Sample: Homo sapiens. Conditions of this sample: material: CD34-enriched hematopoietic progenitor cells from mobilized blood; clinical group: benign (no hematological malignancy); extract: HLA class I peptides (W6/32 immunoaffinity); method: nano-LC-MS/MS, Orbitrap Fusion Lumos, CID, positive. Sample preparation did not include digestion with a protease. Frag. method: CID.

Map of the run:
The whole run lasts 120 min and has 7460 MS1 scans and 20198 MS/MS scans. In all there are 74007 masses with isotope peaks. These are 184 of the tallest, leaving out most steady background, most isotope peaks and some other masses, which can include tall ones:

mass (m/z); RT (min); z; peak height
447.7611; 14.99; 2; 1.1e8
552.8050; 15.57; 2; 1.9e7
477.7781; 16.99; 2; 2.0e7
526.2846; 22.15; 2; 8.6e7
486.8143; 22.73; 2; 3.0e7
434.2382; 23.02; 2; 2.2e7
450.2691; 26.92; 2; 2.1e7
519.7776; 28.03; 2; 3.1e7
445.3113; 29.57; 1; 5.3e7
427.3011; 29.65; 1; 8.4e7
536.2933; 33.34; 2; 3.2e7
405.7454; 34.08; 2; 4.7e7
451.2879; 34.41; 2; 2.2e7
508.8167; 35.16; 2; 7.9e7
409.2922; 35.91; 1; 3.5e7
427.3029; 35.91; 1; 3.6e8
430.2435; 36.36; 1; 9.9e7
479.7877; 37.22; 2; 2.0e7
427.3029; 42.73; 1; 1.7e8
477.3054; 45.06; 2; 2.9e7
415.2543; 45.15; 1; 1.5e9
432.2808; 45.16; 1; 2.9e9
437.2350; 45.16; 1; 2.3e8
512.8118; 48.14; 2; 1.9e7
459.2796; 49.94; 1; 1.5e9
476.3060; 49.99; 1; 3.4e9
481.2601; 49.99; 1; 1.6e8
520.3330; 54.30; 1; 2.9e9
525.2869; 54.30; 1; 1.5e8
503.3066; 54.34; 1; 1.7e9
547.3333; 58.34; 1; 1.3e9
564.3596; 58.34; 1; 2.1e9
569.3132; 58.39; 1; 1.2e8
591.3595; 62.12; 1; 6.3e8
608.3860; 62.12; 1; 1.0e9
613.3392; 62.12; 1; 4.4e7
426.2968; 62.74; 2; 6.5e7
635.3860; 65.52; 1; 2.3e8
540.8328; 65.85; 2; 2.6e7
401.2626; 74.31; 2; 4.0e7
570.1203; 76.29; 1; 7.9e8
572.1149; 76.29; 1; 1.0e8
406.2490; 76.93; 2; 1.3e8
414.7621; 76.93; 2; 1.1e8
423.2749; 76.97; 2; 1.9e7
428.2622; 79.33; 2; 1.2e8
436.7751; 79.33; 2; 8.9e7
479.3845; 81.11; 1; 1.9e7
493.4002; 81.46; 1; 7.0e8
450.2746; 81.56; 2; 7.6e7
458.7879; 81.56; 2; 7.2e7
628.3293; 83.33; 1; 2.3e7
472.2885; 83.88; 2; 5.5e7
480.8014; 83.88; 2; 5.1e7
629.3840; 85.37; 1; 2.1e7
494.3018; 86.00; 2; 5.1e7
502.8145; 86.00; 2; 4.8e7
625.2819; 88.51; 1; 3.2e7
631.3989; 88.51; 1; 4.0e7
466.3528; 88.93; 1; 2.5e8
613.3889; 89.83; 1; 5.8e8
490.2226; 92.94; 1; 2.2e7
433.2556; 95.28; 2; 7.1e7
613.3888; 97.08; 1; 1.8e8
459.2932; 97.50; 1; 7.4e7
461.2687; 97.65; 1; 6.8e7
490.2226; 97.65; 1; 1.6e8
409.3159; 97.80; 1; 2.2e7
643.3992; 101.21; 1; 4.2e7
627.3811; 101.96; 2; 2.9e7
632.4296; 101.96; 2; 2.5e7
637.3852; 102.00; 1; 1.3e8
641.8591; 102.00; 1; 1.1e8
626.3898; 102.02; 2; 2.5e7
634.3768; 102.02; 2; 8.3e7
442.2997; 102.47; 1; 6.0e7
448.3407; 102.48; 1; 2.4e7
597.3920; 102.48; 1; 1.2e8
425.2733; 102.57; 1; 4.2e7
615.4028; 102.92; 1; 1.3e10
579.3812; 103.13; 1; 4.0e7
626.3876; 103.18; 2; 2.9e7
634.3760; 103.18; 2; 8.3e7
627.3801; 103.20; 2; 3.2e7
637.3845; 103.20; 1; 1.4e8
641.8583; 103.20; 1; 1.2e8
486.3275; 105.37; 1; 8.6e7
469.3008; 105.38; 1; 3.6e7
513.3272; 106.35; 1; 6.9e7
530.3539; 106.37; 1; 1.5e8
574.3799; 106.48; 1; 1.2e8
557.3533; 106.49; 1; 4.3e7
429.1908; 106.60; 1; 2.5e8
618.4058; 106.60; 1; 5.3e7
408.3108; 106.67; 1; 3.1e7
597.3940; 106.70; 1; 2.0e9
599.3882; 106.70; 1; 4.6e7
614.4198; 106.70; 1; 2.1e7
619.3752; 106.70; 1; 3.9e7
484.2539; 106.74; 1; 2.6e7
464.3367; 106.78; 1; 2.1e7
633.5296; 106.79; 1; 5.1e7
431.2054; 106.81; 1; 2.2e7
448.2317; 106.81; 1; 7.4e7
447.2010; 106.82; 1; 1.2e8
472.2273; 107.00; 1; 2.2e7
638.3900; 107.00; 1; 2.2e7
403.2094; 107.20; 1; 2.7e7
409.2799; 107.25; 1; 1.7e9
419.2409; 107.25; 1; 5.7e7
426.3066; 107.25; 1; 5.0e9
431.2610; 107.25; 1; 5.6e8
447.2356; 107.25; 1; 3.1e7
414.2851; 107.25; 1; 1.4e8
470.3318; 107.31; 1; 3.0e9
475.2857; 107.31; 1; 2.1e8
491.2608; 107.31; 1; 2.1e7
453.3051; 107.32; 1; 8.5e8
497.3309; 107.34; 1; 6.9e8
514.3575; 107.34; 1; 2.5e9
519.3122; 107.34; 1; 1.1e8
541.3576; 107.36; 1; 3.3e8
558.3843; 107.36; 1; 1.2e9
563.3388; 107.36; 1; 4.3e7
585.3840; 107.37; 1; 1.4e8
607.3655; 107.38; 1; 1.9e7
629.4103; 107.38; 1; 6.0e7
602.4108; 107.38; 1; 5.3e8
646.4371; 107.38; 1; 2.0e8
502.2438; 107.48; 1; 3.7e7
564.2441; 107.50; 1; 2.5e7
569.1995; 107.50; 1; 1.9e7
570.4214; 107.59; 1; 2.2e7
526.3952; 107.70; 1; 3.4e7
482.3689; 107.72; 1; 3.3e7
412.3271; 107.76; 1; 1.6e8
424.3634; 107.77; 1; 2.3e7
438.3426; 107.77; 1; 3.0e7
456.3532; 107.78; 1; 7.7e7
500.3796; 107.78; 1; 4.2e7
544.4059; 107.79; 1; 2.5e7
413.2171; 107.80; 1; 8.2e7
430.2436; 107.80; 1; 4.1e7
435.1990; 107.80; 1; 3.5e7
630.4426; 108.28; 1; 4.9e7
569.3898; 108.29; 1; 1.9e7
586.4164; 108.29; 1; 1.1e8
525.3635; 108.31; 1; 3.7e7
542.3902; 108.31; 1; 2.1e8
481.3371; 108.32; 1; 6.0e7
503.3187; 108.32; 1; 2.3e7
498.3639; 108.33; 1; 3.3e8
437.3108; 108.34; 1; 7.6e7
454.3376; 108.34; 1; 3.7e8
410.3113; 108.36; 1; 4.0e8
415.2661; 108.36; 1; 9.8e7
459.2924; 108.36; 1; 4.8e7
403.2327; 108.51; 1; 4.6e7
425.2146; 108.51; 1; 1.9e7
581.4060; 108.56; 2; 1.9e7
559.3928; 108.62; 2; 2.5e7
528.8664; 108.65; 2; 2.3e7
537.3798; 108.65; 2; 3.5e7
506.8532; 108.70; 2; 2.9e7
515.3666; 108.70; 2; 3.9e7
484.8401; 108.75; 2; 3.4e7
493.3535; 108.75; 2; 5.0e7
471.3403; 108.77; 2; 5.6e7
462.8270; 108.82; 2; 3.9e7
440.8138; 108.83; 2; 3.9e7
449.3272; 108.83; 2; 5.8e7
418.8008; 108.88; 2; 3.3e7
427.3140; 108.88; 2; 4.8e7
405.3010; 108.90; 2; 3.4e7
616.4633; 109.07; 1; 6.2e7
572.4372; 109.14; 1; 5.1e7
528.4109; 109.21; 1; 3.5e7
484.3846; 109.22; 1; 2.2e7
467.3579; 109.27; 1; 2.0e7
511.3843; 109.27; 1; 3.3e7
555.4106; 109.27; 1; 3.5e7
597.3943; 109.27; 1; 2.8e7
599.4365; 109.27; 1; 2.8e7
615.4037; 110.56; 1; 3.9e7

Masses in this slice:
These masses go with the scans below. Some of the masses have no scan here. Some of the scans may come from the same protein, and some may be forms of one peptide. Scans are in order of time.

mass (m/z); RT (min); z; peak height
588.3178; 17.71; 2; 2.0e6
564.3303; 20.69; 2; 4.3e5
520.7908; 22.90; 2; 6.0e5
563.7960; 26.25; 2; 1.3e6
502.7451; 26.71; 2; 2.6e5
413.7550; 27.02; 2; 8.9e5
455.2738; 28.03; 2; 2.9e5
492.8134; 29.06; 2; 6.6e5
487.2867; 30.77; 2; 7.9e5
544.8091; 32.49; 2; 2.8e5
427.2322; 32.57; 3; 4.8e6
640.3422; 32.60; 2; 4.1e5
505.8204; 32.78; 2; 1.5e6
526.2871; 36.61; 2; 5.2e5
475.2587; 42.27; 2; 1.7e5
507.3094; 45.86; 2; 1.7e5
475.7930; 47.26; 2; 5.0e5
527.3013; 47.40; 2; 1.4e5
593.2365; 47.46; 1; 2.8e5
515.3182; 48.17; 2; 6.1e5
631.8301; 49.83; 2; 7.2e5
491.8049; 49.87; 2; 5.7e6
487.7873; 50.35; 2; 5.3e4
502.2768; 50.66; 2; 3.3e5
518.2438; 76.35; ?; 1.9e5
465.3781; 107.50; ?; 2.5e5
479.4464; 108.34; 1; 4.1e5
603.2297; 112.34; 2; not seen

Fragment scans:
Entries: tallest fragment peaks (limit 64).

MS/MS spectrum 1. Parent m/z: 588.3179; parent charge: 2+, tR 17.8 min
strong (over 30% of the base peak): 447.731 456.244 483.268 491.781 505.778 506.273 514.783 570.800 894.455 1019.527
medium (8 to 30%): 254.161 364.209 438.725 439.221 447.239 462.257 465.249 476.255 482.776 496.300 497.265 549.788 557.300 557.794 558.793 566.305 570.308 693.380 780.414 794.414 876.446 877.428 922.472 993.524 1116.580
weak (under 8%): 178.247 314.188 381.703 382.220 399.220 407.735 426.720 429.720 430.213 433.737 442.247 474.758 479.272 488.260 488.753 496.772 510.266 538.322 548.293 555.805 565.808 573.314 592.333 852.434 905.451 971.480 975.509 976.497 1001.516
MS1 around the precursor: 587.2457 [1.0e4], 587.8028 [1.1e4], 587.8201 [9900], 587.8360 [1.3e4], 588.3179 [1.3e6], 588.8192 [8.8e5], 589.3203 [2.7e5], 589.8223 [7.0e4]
Peptide call: RPQRATSNVF
ID confidence: 99%
Runners-up: -
From: Myosin regulatory light polypeptide 9 (MYL9, P24844) (or a close relative)
Annotation:
  794.41 y7
  922.47 y8
  1019.53 y9
  510.27 y9++
  254.16 b2
  382.22 b3
  538.32 b4
  399.22 b7++
  456.24 b8++
  505.78 b9++
  905.45 y8-NH3
  1001.52 y9-H2O
  364.21 b3-H2O
  592.33 b5-NH3
  693.38 b6-NH3
  780.41 b7-NH3
  894.46 b8-NH3
  447.24 b8-H2O++
  447.73 b8-NH3++
  993.52 b9-NH3
  496.77 b9-H2O++
  497.27 b9-NH3++

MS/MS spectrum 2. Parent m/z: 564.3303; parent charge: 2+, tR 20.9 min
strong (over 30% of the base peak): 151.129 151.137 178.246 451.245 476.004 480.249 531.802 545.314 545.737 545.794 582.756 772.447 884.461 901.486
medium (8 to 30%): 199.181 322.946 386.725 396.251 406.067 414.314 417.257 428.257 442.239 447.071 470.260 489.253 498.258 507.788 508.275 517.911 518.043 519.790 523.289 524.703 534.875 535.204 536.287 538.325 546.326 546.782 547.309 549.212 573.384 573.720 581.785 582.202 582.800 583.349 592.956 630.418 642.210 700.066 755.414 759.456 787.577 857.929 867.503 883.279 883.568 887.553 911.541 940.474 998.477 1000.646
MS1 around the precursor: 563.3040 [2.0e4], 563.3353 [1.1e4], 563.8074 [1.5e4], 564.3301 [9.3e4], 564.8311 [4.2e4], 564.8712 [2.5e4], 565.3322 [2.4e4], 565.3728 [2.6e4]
Peptide call: ILENIQRNK
ID confidence: 99%
Runners-up: -
From: General transcription and DNA repair factor IIH helicase subunit XPD (ERCC2, P18074)
Annotation:
  417.26 y3
  545.31 y4
  772.45 y6
  386.73 y6++
  901.49 y7
  451.25 y7++
  507.79 y8++
  470.26 b4
  583.35 b5
  867.50 b7
  755.41 y6-NH3
  884.46 y7-NH3
  442.24 y7-H2O++
  199.18 a2

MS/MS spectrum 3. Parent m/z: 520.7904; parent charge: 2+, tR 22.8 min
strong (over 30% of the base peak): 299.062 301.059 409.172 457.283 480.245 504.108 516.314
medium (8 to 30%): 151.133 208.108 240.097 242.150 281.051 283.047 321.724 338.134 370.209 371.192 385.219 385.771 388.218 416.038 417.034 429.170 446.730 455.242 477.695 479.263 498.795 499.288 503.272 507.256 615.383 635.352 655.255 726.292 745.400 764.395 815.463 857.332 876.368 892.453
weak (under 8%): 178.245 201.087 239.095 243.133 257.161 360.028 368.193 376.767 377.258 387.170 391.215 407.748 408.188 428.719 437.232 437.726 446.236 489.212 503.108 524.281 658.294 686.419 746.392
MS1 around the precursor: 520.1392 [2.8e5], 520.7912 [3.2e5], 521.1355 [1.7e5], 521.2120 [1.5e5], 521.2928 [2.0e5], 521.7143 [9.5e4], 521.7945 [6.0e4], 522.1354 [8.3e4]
Peptide call: QPEAVKQQL
ID confidence: 99%
Runners-up: -
From: Microtubule-actin cross-linking factor 1, isoforms 1/2/3/4/5 (MACF1, Q9UPN3)
Annotation:
  388.22 y3
  516.31 y4
  615.38 y5
  686.42 y6
  815.46 y7
  391.22 b7++
  455.24 b8++
  242.15 y2-H2O
  243.13 y2-NH3
  370.21 y3-H2O
  371.19 y3-NH3
  499.29 y4-NH3
  208.11 b2-H2O
  338.13 b3-NH3
  408.19 b4-H2O
  409.17 b4-NH3
  507.26 b5-H2O
  635.35 b6-H2O
  764.40 b7-NH3
  892.45 b8-NH3
  446.24 b8-H2O++
  446.73 b8-NH3++
  385.22 internal KQQ
Apparently also in the isolation window: SPMADRSMM[+15.9949] [z=2] - b4 387.17, y5 655.26, b6 658.29, y6 726.29, y7 857.33, b8 876.37

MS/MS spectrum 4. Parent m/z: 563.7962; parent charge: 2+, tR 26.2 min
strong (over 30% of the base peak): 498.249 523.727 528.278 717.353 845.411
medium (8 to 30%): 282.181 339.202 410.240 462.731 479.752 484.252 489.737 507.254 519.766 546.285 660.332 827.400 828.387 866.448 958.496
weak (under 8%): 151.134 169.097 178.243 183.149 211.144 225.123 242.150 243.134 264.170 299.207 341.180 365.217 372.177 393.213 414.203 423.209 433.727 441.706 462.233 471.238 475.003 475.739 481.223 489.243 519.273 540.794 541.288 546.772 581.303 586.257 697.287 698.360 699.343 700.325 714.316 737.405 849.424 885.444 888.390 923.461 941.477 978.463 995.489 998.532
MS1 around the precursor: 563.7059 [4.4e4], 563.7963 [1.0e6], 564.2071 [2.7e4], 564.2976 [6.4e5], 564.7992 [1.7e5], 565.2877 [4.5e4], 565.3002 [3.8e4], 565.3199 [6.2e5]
Peptide call: APIQGNREEL
ID confidence: 99%
Runners-up: -
From: Splicing factor 3B subunit 2 (SF3B2, Q13435)
Annotation:
  546.29 y4
  660.33 y5
  717.35 y6
  845.41 y7
  423.21 y7++
  958.50 y8
  479.75 y8++
  528.28 y9++
  169.10 b2
  282.18 b3
  410.24 b4
  581.30 b6
  737.41 b7
  866.45 b8
  433.73 b8++
  995.49 b9
  498.25 b9++
  243.13 y2-H2O
  372.18 y3-H2O
  699.34 y6-H2O
  700.33 y6-NH3
  827.40 y7-H2O
  828.39 y7-NH3
  414.20 y7-H2O++
  941.48 y8-NH3
  471.24 y8-NH3++
  519.27 y9-H2O++
  519.77 y9-NH3++
  264.17 b3-H2O
  393.21 b4-NH3
  849.42 b8-NH3
  978.46 b9-NH3
  489.24 b9-H2O++
  489.74 b9-NH3++
  183.15 internal PI-CO
  211.14 internal PI
  242.15 internal IQ
  339.20 internal PIQ

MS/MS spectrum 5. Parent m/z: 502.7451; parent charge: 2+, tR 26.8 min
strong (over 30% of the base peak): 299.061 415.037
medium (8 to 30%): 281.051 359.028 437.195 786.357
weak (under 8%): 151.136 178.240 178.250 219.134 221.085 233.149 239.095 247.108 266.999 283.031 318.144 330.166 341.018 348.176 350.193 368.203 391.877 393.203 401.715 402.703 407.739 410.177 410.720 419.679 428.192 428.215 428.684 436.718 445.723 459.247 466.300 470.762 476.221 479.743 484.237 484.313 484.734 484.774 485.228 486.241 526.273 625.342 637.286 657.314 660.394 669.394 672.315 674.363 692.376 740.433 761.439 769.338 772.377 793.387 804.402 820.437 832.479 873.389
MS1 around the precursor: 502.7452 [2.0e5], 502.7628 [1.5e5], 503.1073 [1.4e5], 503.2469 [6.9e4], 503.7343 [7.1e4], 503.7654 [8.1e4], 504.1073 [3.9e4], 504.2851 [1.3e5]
Peptide call: NPRTGMESL
ID confidence: 99%
Runners-up: -
From: Pre-mRNA-splicing factor ATP-dependent RNA helicase DHX16 (DHX16, O60231)
Annotation:
  219.13 y2
  348.18 y3
  637.29 y6
  793.39 y7
  445.72 y8++
  368.20 b3
  526.27 b5
  657.31 b6
  786.36 b7
  873.39 b8
  437.20 b8++
  330.17 y3-H2O
  436.72 y8-H2O++
  350.19 b3-H2O
  428.19 b8-H2O++
  428.68 b8-NH3++
  672.32 internal PRTGME

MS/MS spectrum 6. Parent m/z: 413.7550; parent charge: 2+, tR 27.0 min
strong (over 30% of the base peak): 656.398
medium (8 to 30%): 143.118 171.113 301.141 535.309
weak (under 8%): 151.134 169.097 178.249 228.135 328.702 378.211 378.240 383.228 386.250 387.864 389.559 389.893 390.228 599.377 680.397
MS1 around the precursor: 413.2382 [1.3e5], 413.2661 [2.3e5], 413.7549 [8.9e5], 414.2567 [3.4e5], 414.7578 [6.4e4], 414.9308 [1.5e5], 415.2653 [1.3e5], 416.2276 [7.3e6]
Peptide call: AVGPIIEK
ID confidence: 99%
Runners-up: -
From: E3 ubiquitin-protein ligase UBR4 (UBR4, Q5T4S7)
Annotation:
  599.38 y5
  656.40 y6
  328.70 y6++
  378.24 y7++
  171.11 b2
  228.14 b3
  680.40 b7
  143.12 a2

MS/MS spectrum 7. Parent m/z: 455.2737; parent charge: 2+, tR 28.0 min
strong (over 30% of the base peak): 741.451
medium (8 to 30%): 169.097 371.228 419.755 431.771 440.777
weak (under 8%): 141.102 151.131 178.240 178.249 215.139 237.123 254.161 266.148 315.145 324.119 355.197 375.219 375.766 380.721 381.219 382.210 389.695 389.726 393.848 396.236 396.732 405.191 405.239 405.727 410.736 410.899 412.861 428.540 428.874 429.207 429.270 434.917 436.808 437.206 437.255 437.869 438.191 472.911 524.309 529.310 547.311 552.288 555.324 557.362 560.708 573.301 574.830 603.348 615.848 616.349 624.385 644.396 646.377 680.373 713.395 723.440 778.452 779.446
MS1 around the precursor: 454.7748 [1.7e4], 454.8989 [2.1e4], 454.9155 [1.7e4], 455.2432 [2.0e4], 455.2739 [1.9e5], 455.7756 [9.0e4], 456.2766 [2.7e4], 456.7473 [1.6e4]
Peptide call: APPSKPTVL
ID confidence: 99%
Runners-up: -
From: Telomeric repeat-binding factor 2 (TERF2, Q15554)
Annotation:
  429.27 y4
  557.36 y5
  644.40 y6
  741.45 y7
  371.23 y7++
  419.76 y8++
  169.10 b2
  266.15 b3
  778.45 b8
  389.73 b8++
  723.44 y7-H2O
  380.72 b8-H2O++
  141.10 a2

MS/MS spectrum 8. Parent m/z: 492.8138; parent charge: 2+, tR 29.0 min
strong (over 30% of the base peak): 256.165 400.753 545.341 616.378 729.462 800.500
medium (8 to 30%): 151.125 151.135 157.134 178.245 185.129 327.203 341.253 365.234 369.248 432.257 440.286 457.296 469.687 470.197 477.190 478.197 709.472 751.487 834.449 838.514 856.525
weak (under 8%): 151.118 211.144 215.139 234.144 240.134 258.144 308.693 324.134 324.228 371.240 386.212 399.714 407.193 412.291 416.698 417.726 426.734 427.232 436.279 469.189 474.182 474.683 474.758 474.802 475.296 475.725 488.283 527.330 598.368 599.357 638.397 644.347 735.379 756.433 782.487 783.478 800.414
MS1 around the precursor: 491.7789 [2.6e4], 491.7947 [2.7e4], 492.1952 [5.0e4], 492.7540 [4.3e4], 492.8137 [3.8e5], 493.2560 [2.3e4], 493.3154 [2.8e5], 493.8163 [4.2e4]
Peptide call: AIALALREK
ID confidence: 99%
Runners-up: -
From: Exosome RNA helicase MTR4 (MTREX, P42285)
Annotation:
  432.26 y3
  545.34 y4
  616.38 y5
  308.69 y5++
  729.46 y6
  365.23 y6++
  800.50 y7
  400.75 y7++
  457.30 y8++
  185.13 b2
  256.17 b3
  369.25 b4
  440.29 b5
  709.47 b7
  838.51 b8
  258.14 y2-H2O
  527.33 y4-H2O
  598.37 y5-H2O
  599.36 y5-NH3
  782.49 y7-H2O
  783.48 y7-NH3
  157.13 a2
  341.25 a4
  412.29 a5

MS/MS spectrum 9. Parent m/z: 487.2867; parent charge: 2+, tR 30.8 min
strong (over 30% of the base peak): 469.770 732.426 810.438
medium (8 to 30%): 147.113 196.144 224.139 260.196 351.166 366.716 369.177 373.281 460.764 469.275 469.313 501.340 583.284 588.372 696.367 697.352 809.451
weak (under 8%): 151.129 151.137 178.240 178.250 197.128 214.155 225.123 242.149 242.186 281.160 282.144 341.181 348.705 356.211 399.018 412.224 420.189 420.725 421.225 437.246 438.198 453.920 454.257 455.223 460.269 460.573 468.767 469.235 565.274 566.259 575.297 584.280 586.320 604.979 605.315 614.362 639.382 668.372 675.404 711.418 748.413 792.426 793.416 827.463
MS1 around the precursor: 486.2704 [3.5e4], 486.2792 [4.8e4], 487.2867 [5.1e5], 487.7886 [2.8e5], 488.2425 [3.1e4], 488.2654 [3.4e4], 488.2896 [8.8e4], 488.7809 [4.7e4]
Peptide call: QIGSSQLLK
ID confidence: 99%
Runners-up: -
From: KAT8 regulatory NSL complex subunit 3 (KANSL3, Q9P2N6)
Annotation:
  147.11 y1
  260.20 y2
  373.28 y3
  501.34 y4
  588.37 y5
  675.40 y6
  732.43 y7
  366.72 y7++
  242.15 b2
  827.46 b8
  242.19 y2-H2O
  224.14 b2-H2O
  225.12 b2-NH3
  281.16 b3-H2O
  282.14 b3-NH3
  369.18 b4-NH3
  455.22 b5-H2O
  583.28 b6-H2O
  696.37 b7-H2O
  697.35 b7-NH3
  809.45 b8-H2O
  810.44 b8-NH3
  214.16 a2

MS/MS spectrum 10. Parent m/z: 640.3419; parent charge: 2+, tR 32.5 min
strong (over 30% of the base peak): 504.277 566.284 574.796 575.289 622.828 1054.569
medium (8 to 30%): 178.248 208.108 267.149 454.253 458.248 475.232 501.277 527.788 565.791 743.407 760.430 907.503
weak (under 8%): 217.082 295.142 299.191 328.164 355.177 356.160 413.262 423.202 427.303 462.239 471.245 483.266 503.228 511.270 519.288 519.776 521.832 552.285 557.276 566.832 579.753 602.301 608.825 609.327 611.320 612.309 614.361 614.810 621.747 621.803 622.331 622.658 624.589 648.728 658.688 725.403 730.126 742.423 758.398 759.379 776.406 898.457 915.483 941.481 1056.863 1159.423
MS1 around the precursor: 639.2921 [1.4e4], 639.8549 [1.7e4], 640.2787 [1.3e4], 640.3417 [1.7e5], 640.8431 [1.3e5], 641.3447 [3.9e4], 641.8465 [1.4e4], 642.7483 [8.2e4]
Peptide call: QPFFQKRSEL
ID confidence: 99%
Runners-up: -
From: Protein SET (SET, Q01105) (or a close relative)
Annotation:
  504.28 y4
  760.43 y6
  907.50 y7
  454.25 y7++
  1054.57 y8
  527.79 y8++
  776.41 b6
  574.80 b9++
  614.36 y5-H2O
  742.42 y6-H2O
  743.41 y6-NH3
  208.11 b2-H2O
  355.18 b3-H2O
  356.16 b3-NH3
  503.23 b4-NH3
  758.40 b6-H2O
  759.38 b6-NH3
  915.48 b7-NH3
  458.25 b7-NH3++
  565.79 b9-H2O++
  566.28 b9-NH3++
  217.08 internal SE
  267.15 internal FF-CO
  295.14 internal FF
  413.26 internal QKR
  423.20 internal FFQ
  501.28 internal KRSE

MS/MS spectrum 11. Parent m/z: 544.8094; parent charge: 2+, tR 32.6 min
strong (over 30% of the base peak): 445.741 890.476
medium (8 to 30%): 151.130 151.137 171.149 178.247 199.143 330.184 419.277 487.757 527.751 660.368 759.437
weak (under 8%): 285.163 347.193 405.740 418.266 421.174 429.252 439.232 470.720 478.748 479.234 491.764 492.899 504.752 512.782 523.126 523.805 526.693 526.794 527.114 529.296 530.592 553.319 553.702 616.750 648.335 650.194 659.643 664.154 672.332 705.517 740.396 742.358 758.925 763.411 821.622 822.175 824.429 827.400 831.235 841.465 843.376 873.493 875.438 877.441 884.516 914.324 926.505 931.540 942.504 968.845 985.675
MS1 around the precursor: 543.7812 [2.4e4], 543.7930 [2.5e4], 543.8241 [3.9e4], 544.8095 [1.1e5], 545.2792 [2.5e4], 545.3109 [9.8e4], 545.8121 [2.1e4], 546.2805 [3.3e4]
Peptide call: VVMVNQGLTK
ID confidence: 99%
Runners-up: -
From: G2/mitotic-specific cyclin-B1 (CCNB1, P14635)
Annotation:
  418.27 y4
  660.37 y6
  759.44 y7
  890.48 y8
  445.74 y8++
  199.14 b2
  330.18 b3
  429.25 b4
  841.47 b8
  942.50 b9
  529.30 y5-NH3
  824.43 b8-NH3
  171.15 a2

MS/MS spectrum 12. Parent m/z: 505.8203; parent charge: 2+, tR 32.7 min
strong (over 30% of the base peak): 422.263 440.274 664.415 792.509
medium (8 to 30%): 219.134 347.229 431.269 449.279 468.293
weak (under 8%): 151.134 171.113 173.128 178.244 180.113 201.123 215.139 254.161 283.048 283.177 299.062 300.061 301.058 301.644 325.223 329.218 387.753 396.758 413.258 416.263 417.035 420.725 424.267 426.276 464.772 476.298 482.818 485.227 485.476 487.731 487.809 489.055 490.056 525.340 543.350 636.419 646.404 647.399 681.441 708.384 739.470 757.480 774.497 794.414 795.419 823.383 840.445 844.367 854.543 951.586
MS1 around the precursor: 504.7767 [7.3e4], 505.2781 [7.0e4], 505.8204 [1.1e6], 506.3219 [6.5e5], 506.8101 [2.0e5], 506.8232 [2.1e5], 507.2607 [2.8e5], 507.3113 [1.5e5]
Peptide call: RPTLPVKSL
ID confidence: 99%
Runners-up: -
From: SUZ RNA-binding domain-containing (SZRD1, Q7Z422)
Annotation:
  219.13 y2
  347.23 y3
  543.35 y5
  757.48 y7
  854.54 y8
  254.16 b2
  468.29 b4
  283.18 b5++
  664.42 b6
  792.51 b7
  396.76 b7++
  440.27 b8++
  201.12 y2-H2O
  329.22 y3-H2O
  215.14 y4-NH3++
  525.34 y5-H2O
  739.47 y7-H2O
  646.40 b6-H2O
  774.50 b7-H2O
  387.75 b7-H2O++
  431.27 b8-H2O++
  636.42 a6
  325.22 internal PVK

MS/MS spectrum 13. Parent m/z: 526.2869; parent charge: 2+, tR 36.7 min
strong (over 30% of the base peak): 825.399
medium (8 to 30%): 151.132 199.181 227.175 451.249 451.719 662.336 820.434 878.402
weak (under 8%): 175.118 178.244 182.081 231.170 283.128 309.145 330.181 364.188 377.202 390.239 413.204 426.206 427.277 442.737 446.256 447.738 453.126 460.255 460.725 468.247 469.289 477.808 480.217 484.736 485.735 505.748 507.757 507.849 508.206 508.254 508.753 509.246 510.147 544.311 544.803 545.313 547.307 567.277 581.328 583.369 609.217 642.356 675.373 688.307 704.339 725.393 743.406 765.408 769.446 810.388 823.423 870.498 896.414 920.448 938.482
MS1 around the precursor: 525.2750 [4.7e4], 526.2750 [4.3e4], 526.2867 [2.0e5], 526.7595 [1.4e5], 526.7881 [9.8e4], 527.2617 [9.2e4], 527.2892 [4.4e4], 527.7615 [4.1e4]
Peptide call: ILYDAVTEK
ID confidence: 99%
Runners-up: -
From: eIF-2-alpha kinase GCN2 (EIF2AK4, Q9P2K8)
Annotation:
  377.20 y3
  547.31 y5
  662.34 y6
  825.40 y7
  413.20 y7++
  938.48 y8
  227.18 b2
  390.24 b3
  675.37 b6
  199.18 a2

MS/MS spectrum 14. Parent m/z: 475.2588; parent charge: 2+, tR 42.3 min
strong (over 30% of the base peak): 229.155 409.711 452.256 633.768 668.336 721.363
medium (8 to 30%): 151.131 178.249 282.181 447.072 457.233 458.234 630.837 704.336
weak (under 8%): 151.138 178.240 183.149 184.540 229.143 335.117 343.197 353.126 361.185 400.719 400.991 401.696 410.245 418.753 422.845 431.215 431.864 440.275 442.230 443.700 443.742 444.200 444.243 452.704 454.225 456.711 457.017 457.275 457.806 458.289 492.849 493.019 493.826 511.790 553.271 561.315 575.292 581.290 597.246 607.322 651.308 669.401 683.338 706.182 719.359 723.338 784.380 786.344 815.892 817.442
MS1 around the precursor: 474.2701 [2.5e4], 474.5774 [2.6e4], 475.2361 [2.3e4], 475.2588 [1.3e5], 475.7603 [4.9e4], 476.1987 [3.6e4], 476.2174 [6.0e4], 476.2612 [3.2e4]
Peptide call: APIPNNNPI
ID confidence: 99%
Runners-up: -
From: Lipopolysaccharide-induced tumor necrosis factor-alpha factor (LITAF, Q99732)
Annotation:
  229.16 y2
  343.20 y3
  668.34 y6
  282.18 b3
  607.32 b6
  721.36 b7
  651.31 y6-NH3
  704.34 b7-NH3

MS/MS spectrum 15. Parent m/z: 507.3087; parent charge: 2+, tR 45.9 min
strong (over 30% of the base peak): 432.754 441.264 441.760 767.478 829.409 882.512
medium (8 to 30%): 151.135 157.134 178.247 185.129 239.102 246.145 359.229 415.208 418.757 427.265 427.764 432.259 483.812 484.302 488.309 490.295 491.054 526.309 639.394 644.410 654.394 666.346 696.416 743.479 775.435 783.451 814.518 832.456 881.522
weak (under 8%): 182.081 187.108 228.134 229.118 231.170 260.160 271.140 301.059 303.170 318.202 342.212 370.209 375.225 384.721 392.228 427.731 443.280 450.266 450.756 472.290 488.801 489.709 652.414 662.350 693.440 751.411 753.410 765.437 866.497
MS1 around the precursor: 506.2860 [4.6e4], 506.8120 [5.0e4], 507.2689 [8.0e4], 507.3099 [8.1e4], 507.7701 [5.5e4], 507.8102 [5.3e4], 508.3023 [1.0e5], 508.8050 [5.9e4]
Peptide call: AGAAVRIGSVL
ID confidence: 99%
Runners-up: -
From: RNA polymerase II subunit A C-terminal domain phosphatase (CTDP1, Q9Y5B0)
Annotation:
  231.17 y2
  318.20 y3
  375.23 y4
  488.31 y5
  644.41 y6
  743.48 y7
  814.52 y8
  443.28 y9++
  271.14 b4
  370.21 b5
  526.31 b6
  639.39 b7
  696.42 b8
  783.45 b9
  392.23 b9++
  882.51 b10
  441.76 b10++
  765.44 b9-H2O
  432.75 b10-H2O++
  342.21 a5
Apparently also in the isolation window: ALYDKALGY [z=2] - y1 182.08, b2 185.13, y2 239.10, b6 662.35, y6 666.35, b7 775.44, y7 829.41, b8 832.46

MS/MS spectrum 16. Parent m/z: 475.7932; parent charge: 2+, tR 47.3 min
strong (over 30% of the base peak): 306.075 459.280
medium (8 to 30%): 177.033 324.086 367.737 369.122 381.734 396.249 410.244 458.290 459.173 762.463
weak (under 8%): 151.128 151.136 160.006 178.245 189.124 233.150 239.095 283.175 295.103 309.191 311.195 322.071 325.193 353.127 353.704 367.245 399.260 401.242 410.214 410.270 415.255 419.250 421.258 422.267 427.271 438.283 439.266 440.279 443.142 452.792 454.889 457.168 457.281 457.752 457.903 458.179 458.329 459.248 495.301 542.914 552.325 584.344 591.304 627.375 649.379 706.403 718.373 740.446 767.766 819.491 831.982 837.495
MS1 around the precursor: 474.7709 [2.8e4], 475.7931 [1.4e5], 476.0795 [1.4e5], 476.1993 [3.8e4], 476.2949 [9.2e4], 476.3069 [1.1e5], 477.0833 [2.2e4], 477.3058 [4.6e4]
Peptide call: LPRAGGPLGL
ID confidence: 98%
Runners-up: -
From: Protein scribble homolog (SCRIB, Q14160)
Annotation:
  189.12 y2
  399.26 y4
  584.34 y7
  740.45 y8
  837.50 y9
  419.25 y9++
  367.25 b3
  438.28 b4
  495.30 b5
  552.33 b6
  649.38 b7
  325.19 b7++
  762.46 b8
  381.73 b8++
  819.49 b9
  410.24 b9++
  421.26 b4-NH3
  401.24 b9-H2O++

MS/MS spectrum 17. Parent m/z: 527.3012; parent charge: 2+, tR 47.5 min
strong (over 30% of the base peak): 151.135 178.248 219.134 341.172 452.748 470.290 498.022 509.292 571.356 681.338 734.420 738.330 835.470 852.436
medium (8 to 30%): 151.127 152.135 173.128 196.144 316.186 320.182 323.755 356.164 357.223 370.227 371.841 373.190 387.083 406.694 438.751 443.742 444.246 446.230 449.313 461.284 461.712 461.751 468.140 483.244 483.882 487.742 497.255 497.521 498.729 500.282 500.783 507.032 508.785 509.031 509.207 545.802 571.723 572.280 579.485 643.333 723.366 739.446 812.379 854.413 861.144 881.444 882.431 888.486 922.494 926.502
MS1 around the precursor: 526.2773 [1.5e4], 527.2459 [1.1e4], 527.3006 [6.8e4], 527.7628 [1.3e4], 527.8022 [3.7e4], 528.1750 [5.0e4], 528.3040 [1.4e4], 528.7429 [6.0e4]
Peptide call: SIRTIYTSL
ID confidence: 99%
Runners-up: -
From: KICSTOR subunit 2 (KICS2, Q96MD2)
Annotation:
  219.13 y2
  320.18 y3
  483.24 y4
  357.22 b3
  571.36 b5
  734.42 b6
  835.47 b7
  922.49 b8
  461.75 b8++
  452.75 b8-H2O++
  173.13 a2

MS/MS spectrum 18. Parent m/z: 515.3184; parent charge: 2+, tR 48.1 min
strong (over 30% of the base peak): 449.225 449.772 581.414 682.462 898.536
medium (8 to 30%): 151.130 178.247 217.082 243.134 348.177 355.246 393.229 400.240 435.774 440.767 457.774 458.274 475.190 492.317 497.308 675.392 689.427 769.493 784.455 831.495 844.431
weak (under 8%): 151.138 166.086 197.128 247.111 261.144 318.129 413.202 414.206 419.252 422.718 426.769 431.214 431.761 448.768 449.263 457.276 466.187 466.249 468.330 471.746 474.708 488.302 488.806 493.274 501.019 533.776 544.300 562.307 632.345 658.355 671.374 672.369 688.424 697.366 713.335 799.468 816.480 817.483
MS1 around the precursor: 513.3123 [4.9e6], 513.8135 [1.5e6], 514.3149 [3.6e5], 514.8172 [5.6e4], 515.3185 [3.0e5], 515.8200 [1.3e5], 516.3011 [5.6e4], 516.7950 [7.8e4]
Peptide call: VVRIITSEL
ID confidence: 99%
Runners-up: -
From: Translation initiation factor eIF2B subunit epsilon (EIF2B5, Q13144)
Annotation:
  261.14 y2
  348.18 y3
  449.23 y4
  562.31 y5
  675.39 y6
  831.50 y7
  355.25 b3
  468.33 b4
  581.41 b5
  682.46 b6
  769.49 b7
  898.54 b8
  449.77 b8++
  243.13 y2-H2O
  431.21 y4-H2O
  544.30 y5-H2O
  457.28 y8-NH3++
  440.77 b8-H2O++
  217.08 internal SE
  318.13 internal TSE

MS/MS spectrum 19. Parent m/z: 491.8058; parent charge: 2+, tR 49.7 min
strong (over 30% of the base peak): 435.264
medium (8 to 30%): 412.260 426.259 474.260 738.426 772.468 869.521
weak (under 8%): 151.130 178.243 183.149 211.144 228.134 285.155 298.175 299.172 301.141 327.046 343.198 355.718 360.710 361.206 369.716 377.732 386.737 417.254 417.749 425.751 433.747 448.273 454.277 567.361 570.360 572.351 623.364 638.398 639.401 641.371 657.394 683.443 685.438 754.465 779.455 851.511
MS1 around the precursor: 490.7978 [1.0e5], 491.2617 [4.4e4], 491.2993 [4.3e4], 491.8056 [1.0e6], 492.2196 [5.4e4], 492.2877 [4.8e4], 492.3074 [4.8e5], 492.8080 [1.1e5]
Peptide call: IPSIRNGIL
ID confidence: 99%
Runners-up: -
From: Ubiquitin carboxyl-terminal hydrolase 9X (USP9X, Q93008)
Annotation:
  572.35 y5
  685.44 y6
  772.47 y7
  386.74 y7++
  869.52 y8
  435.26 y8++
  211.14 b2
  298.18 b3
  567.36 b5
  738.43 b7
  369.72 b7++
  851.51 b8
  426.26 b8++
  377.73 y7-H2O++
  360.71 b7-H2O++
  361.21 b7-NH3++
  417.25 b8-H2O++
  417.75 b8-NH3++
  183.15 a2
  285.16 internal NGI
  454.28 internal PSIR

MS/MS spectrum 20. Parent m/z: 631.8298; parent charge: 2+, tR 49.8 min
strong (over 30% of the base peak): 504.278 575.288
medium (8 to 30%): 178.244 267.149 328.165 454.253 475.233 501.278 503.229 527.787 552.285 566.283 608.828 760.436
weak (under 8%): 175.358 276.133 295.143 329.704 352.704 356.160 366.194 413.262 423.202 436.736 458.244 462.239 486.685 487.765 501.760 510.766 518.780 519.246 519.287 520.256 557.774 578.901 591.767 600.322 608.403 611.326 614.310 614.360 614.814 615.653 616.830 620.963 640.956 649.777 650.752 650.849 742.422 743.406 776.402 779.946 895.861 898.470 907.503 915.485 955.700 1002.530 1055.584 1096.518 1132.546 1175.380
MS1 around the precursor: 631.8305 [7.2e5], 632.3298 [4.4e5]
Compared with scan 10, this peptide measures about 17.02 Da lighter. Shared peaks include scan 10's y4, y6, y7, y7++ and y8++. Moved by the same mass, divided by the ion's charge: scan 10's b9++ to 566.28.
Peptide call: [-17.0265]-QPFFQKRSEL
ID confidence: 99%
Runners-up: -
From: Protein SET (SET, Q01105) (or a close relative)
Annotation:
  504.28 y4
  760.44 y6
  907.50 y7
  454.25 y7++
  527.79 y8++
  356.16 b3
  503.23 b4
  915.49 b7
  458.24 b7++
  501.76 b8++
  566.28 b9++
  614.36 y5-H2O
  742.42 y6-H2O
  743.41 y6-NH3
  518.78 y8-H2O++
  557.77 b9-NH3++
  328.17 a3
  475.23 a4
  413.26 internal QKR
  423.20 internal FFQ
  501.28 internal KRSE
  520.26 internal PFFQ

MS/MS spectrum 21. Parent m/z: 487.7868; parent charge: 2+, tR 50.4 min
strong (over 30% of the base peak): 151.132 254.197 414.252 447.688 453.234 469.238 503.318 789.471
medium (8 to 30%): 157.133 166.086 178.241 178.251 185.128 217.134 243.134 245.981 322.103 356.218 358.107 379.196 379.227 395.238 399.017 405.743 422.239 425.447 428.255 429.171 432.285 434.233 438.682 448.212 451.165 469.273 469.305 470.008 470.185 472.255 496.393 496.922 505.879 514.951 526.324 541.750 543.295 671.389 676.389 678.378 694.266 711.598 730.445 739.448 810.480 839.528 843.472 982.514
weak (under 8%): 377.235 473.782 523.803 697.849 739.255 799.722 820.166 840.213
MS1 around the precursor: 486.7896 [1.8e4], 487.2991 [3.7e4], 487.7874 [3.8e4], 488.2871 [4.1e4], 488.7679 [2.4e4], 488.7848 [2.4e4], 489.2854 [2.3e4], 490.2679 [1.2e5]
Peptide call: FPNLAKTAL
ID confidence: 99%
Runners-up: -
From: Protein FAM200C (FAM200C, Q8IZ13)
Annotation:
  432.29 y4
  503.32 y5
  730.45 y7
  414.25 y8++
  472.26 b4
  543.30 b5
  671.39 b6
  843.47 b8
  422.24 b8++
  185.13 y2-H2O
  405.74 y8-NH3++
  217.13 a2

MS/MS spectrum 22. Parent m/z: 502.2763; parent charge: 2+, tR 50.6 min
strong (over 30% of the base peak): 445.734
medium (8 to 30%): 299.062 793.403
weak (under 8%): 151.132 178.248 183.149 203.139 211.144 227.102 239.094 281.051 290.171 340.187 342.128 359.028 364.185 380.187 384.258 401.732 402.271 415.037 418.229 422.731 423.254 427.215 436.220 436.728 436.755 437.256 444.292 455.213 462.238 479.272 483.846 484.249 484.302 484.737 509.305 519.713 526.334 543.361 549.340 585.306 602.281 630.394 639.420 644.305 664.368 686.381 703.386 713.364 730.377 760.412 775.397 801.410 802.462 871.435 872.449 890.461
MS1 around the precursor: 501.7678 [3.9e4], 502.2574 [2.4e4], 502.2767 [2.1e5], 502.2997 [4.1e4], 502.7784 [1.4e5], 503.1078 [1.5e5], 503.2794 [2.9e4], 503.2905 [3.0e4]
Peptide call: LPEDFKAAL
ID confidence: 99%
Runners-up: -
From: Probable ATP-dependent RNA helicase DDX60-like (DDX60L, Q5H9U9)
Annotation:
  203.14 y2
  402.27 y4
  549.34 y5
  664.37 y6
  793.40 y7
  890.46 y8
  445.73 y8++
  211.14 b2
  340.19 b3
  455.21 b4
  602.28 b5
  730.38 b6
  801.41 b7
  872.45 b8
  436.73 b8++
  384.26 y4-H2O
  775.40 y7-H2O
  183.15 a2
  427.22 a4
  227.10 internal PE
  342.13 internal PED
  462.24 internal DFKA

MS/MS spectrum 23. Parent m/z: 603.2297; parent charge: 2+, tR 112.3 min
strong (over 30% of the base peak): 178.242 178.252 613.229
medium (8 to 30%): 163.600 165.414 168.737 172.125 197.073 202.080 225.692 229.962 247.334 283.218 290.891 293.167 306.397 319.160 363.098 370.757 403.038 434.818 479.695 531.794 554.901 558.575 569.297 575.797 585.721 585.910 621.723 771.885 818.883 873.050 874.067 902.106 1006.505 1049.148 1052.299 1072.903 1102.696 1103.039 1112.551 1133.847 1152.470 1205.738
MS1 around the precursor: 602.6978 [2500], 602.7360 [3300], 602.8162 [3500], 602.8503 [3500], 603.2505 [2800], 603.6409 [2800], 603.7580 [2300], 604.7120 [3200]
Peptide call: unidentified

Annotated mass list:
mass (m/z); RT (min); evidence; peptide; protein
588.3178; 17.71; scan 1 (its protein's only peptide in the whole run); RPQRATSNVF; MYL9 (or a close relative) (rests on one peptide)
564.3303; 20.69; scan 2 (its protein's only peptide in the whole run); ILENIQRNK; ERCC2 (rests on one peptide)
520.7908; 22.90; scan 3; QPEAVKQQL; MACF1
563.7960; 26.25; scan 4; APIQGNREEL; SF3B2
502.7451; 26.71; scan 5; NPRTGMESL; DHX16
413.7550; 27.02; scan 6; AVGPIIEK; UBR4
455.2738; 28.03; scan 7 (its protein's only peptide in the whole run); APPSKPTVL; TERF2 (rests on one peptide)
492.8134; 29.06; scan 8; AIALALREK; MTREX
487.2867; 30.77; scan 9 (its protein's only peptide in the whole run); QIGSSQLLK; KANSL3 (rests on one peptide)
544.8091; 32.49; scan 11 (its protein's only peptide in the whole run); VVMVNQGLTK; CCNB1 (rests on one peptide)
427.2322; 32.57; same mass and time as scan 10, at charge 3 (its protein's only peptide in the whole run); QPFFQKRSEL; SET (or a close relative) (rests on one peptide)
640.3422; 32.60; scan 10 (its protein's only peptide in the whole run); QPFFQKRSEL; SET (or a close relative) (rests on one peptide)
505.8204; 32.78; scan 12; RPTLPVKSL; SZRD1
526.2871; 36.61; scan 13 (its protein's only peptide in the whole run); ILYDAVTEK; EIF2AK4 (rests on one peptide)
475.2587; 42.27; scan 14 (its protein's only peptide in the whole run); APIPNNNPI; LITAF (rests on one peptide)
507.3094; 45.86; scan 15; AGAAVRIGSVL; CTDP1
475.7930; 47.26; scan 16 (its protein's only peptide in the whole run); LPRAGGPLGL; SCRIB (rests on one peptide)
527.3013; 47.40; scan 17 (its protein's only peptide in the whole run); SIRTIYTSL; KICS2 (rests on one peptide)
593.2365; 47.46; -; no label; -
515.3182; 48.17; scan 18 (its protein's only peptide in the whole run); VVRIITSEL; EIF2B5 (rests on one peptide)
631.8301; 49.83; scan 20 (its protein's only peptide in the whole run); [-17.0265]-QPFFQKRSEL; SET (or a close relative) (rests on one peptide)
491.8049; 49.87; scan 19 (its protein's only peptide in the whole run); IPSIRNGIL; USP9X (rests on one peptide)
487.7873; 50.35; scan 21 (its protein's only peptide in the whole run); FPNLAKTAL; FAM200C (rests on one peptide)
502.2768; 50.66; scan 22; LPEDFKAAL; DDX60L
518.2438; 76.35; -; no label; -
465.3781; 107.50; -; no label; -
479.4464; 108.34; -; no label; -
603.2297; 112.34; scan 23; no label; -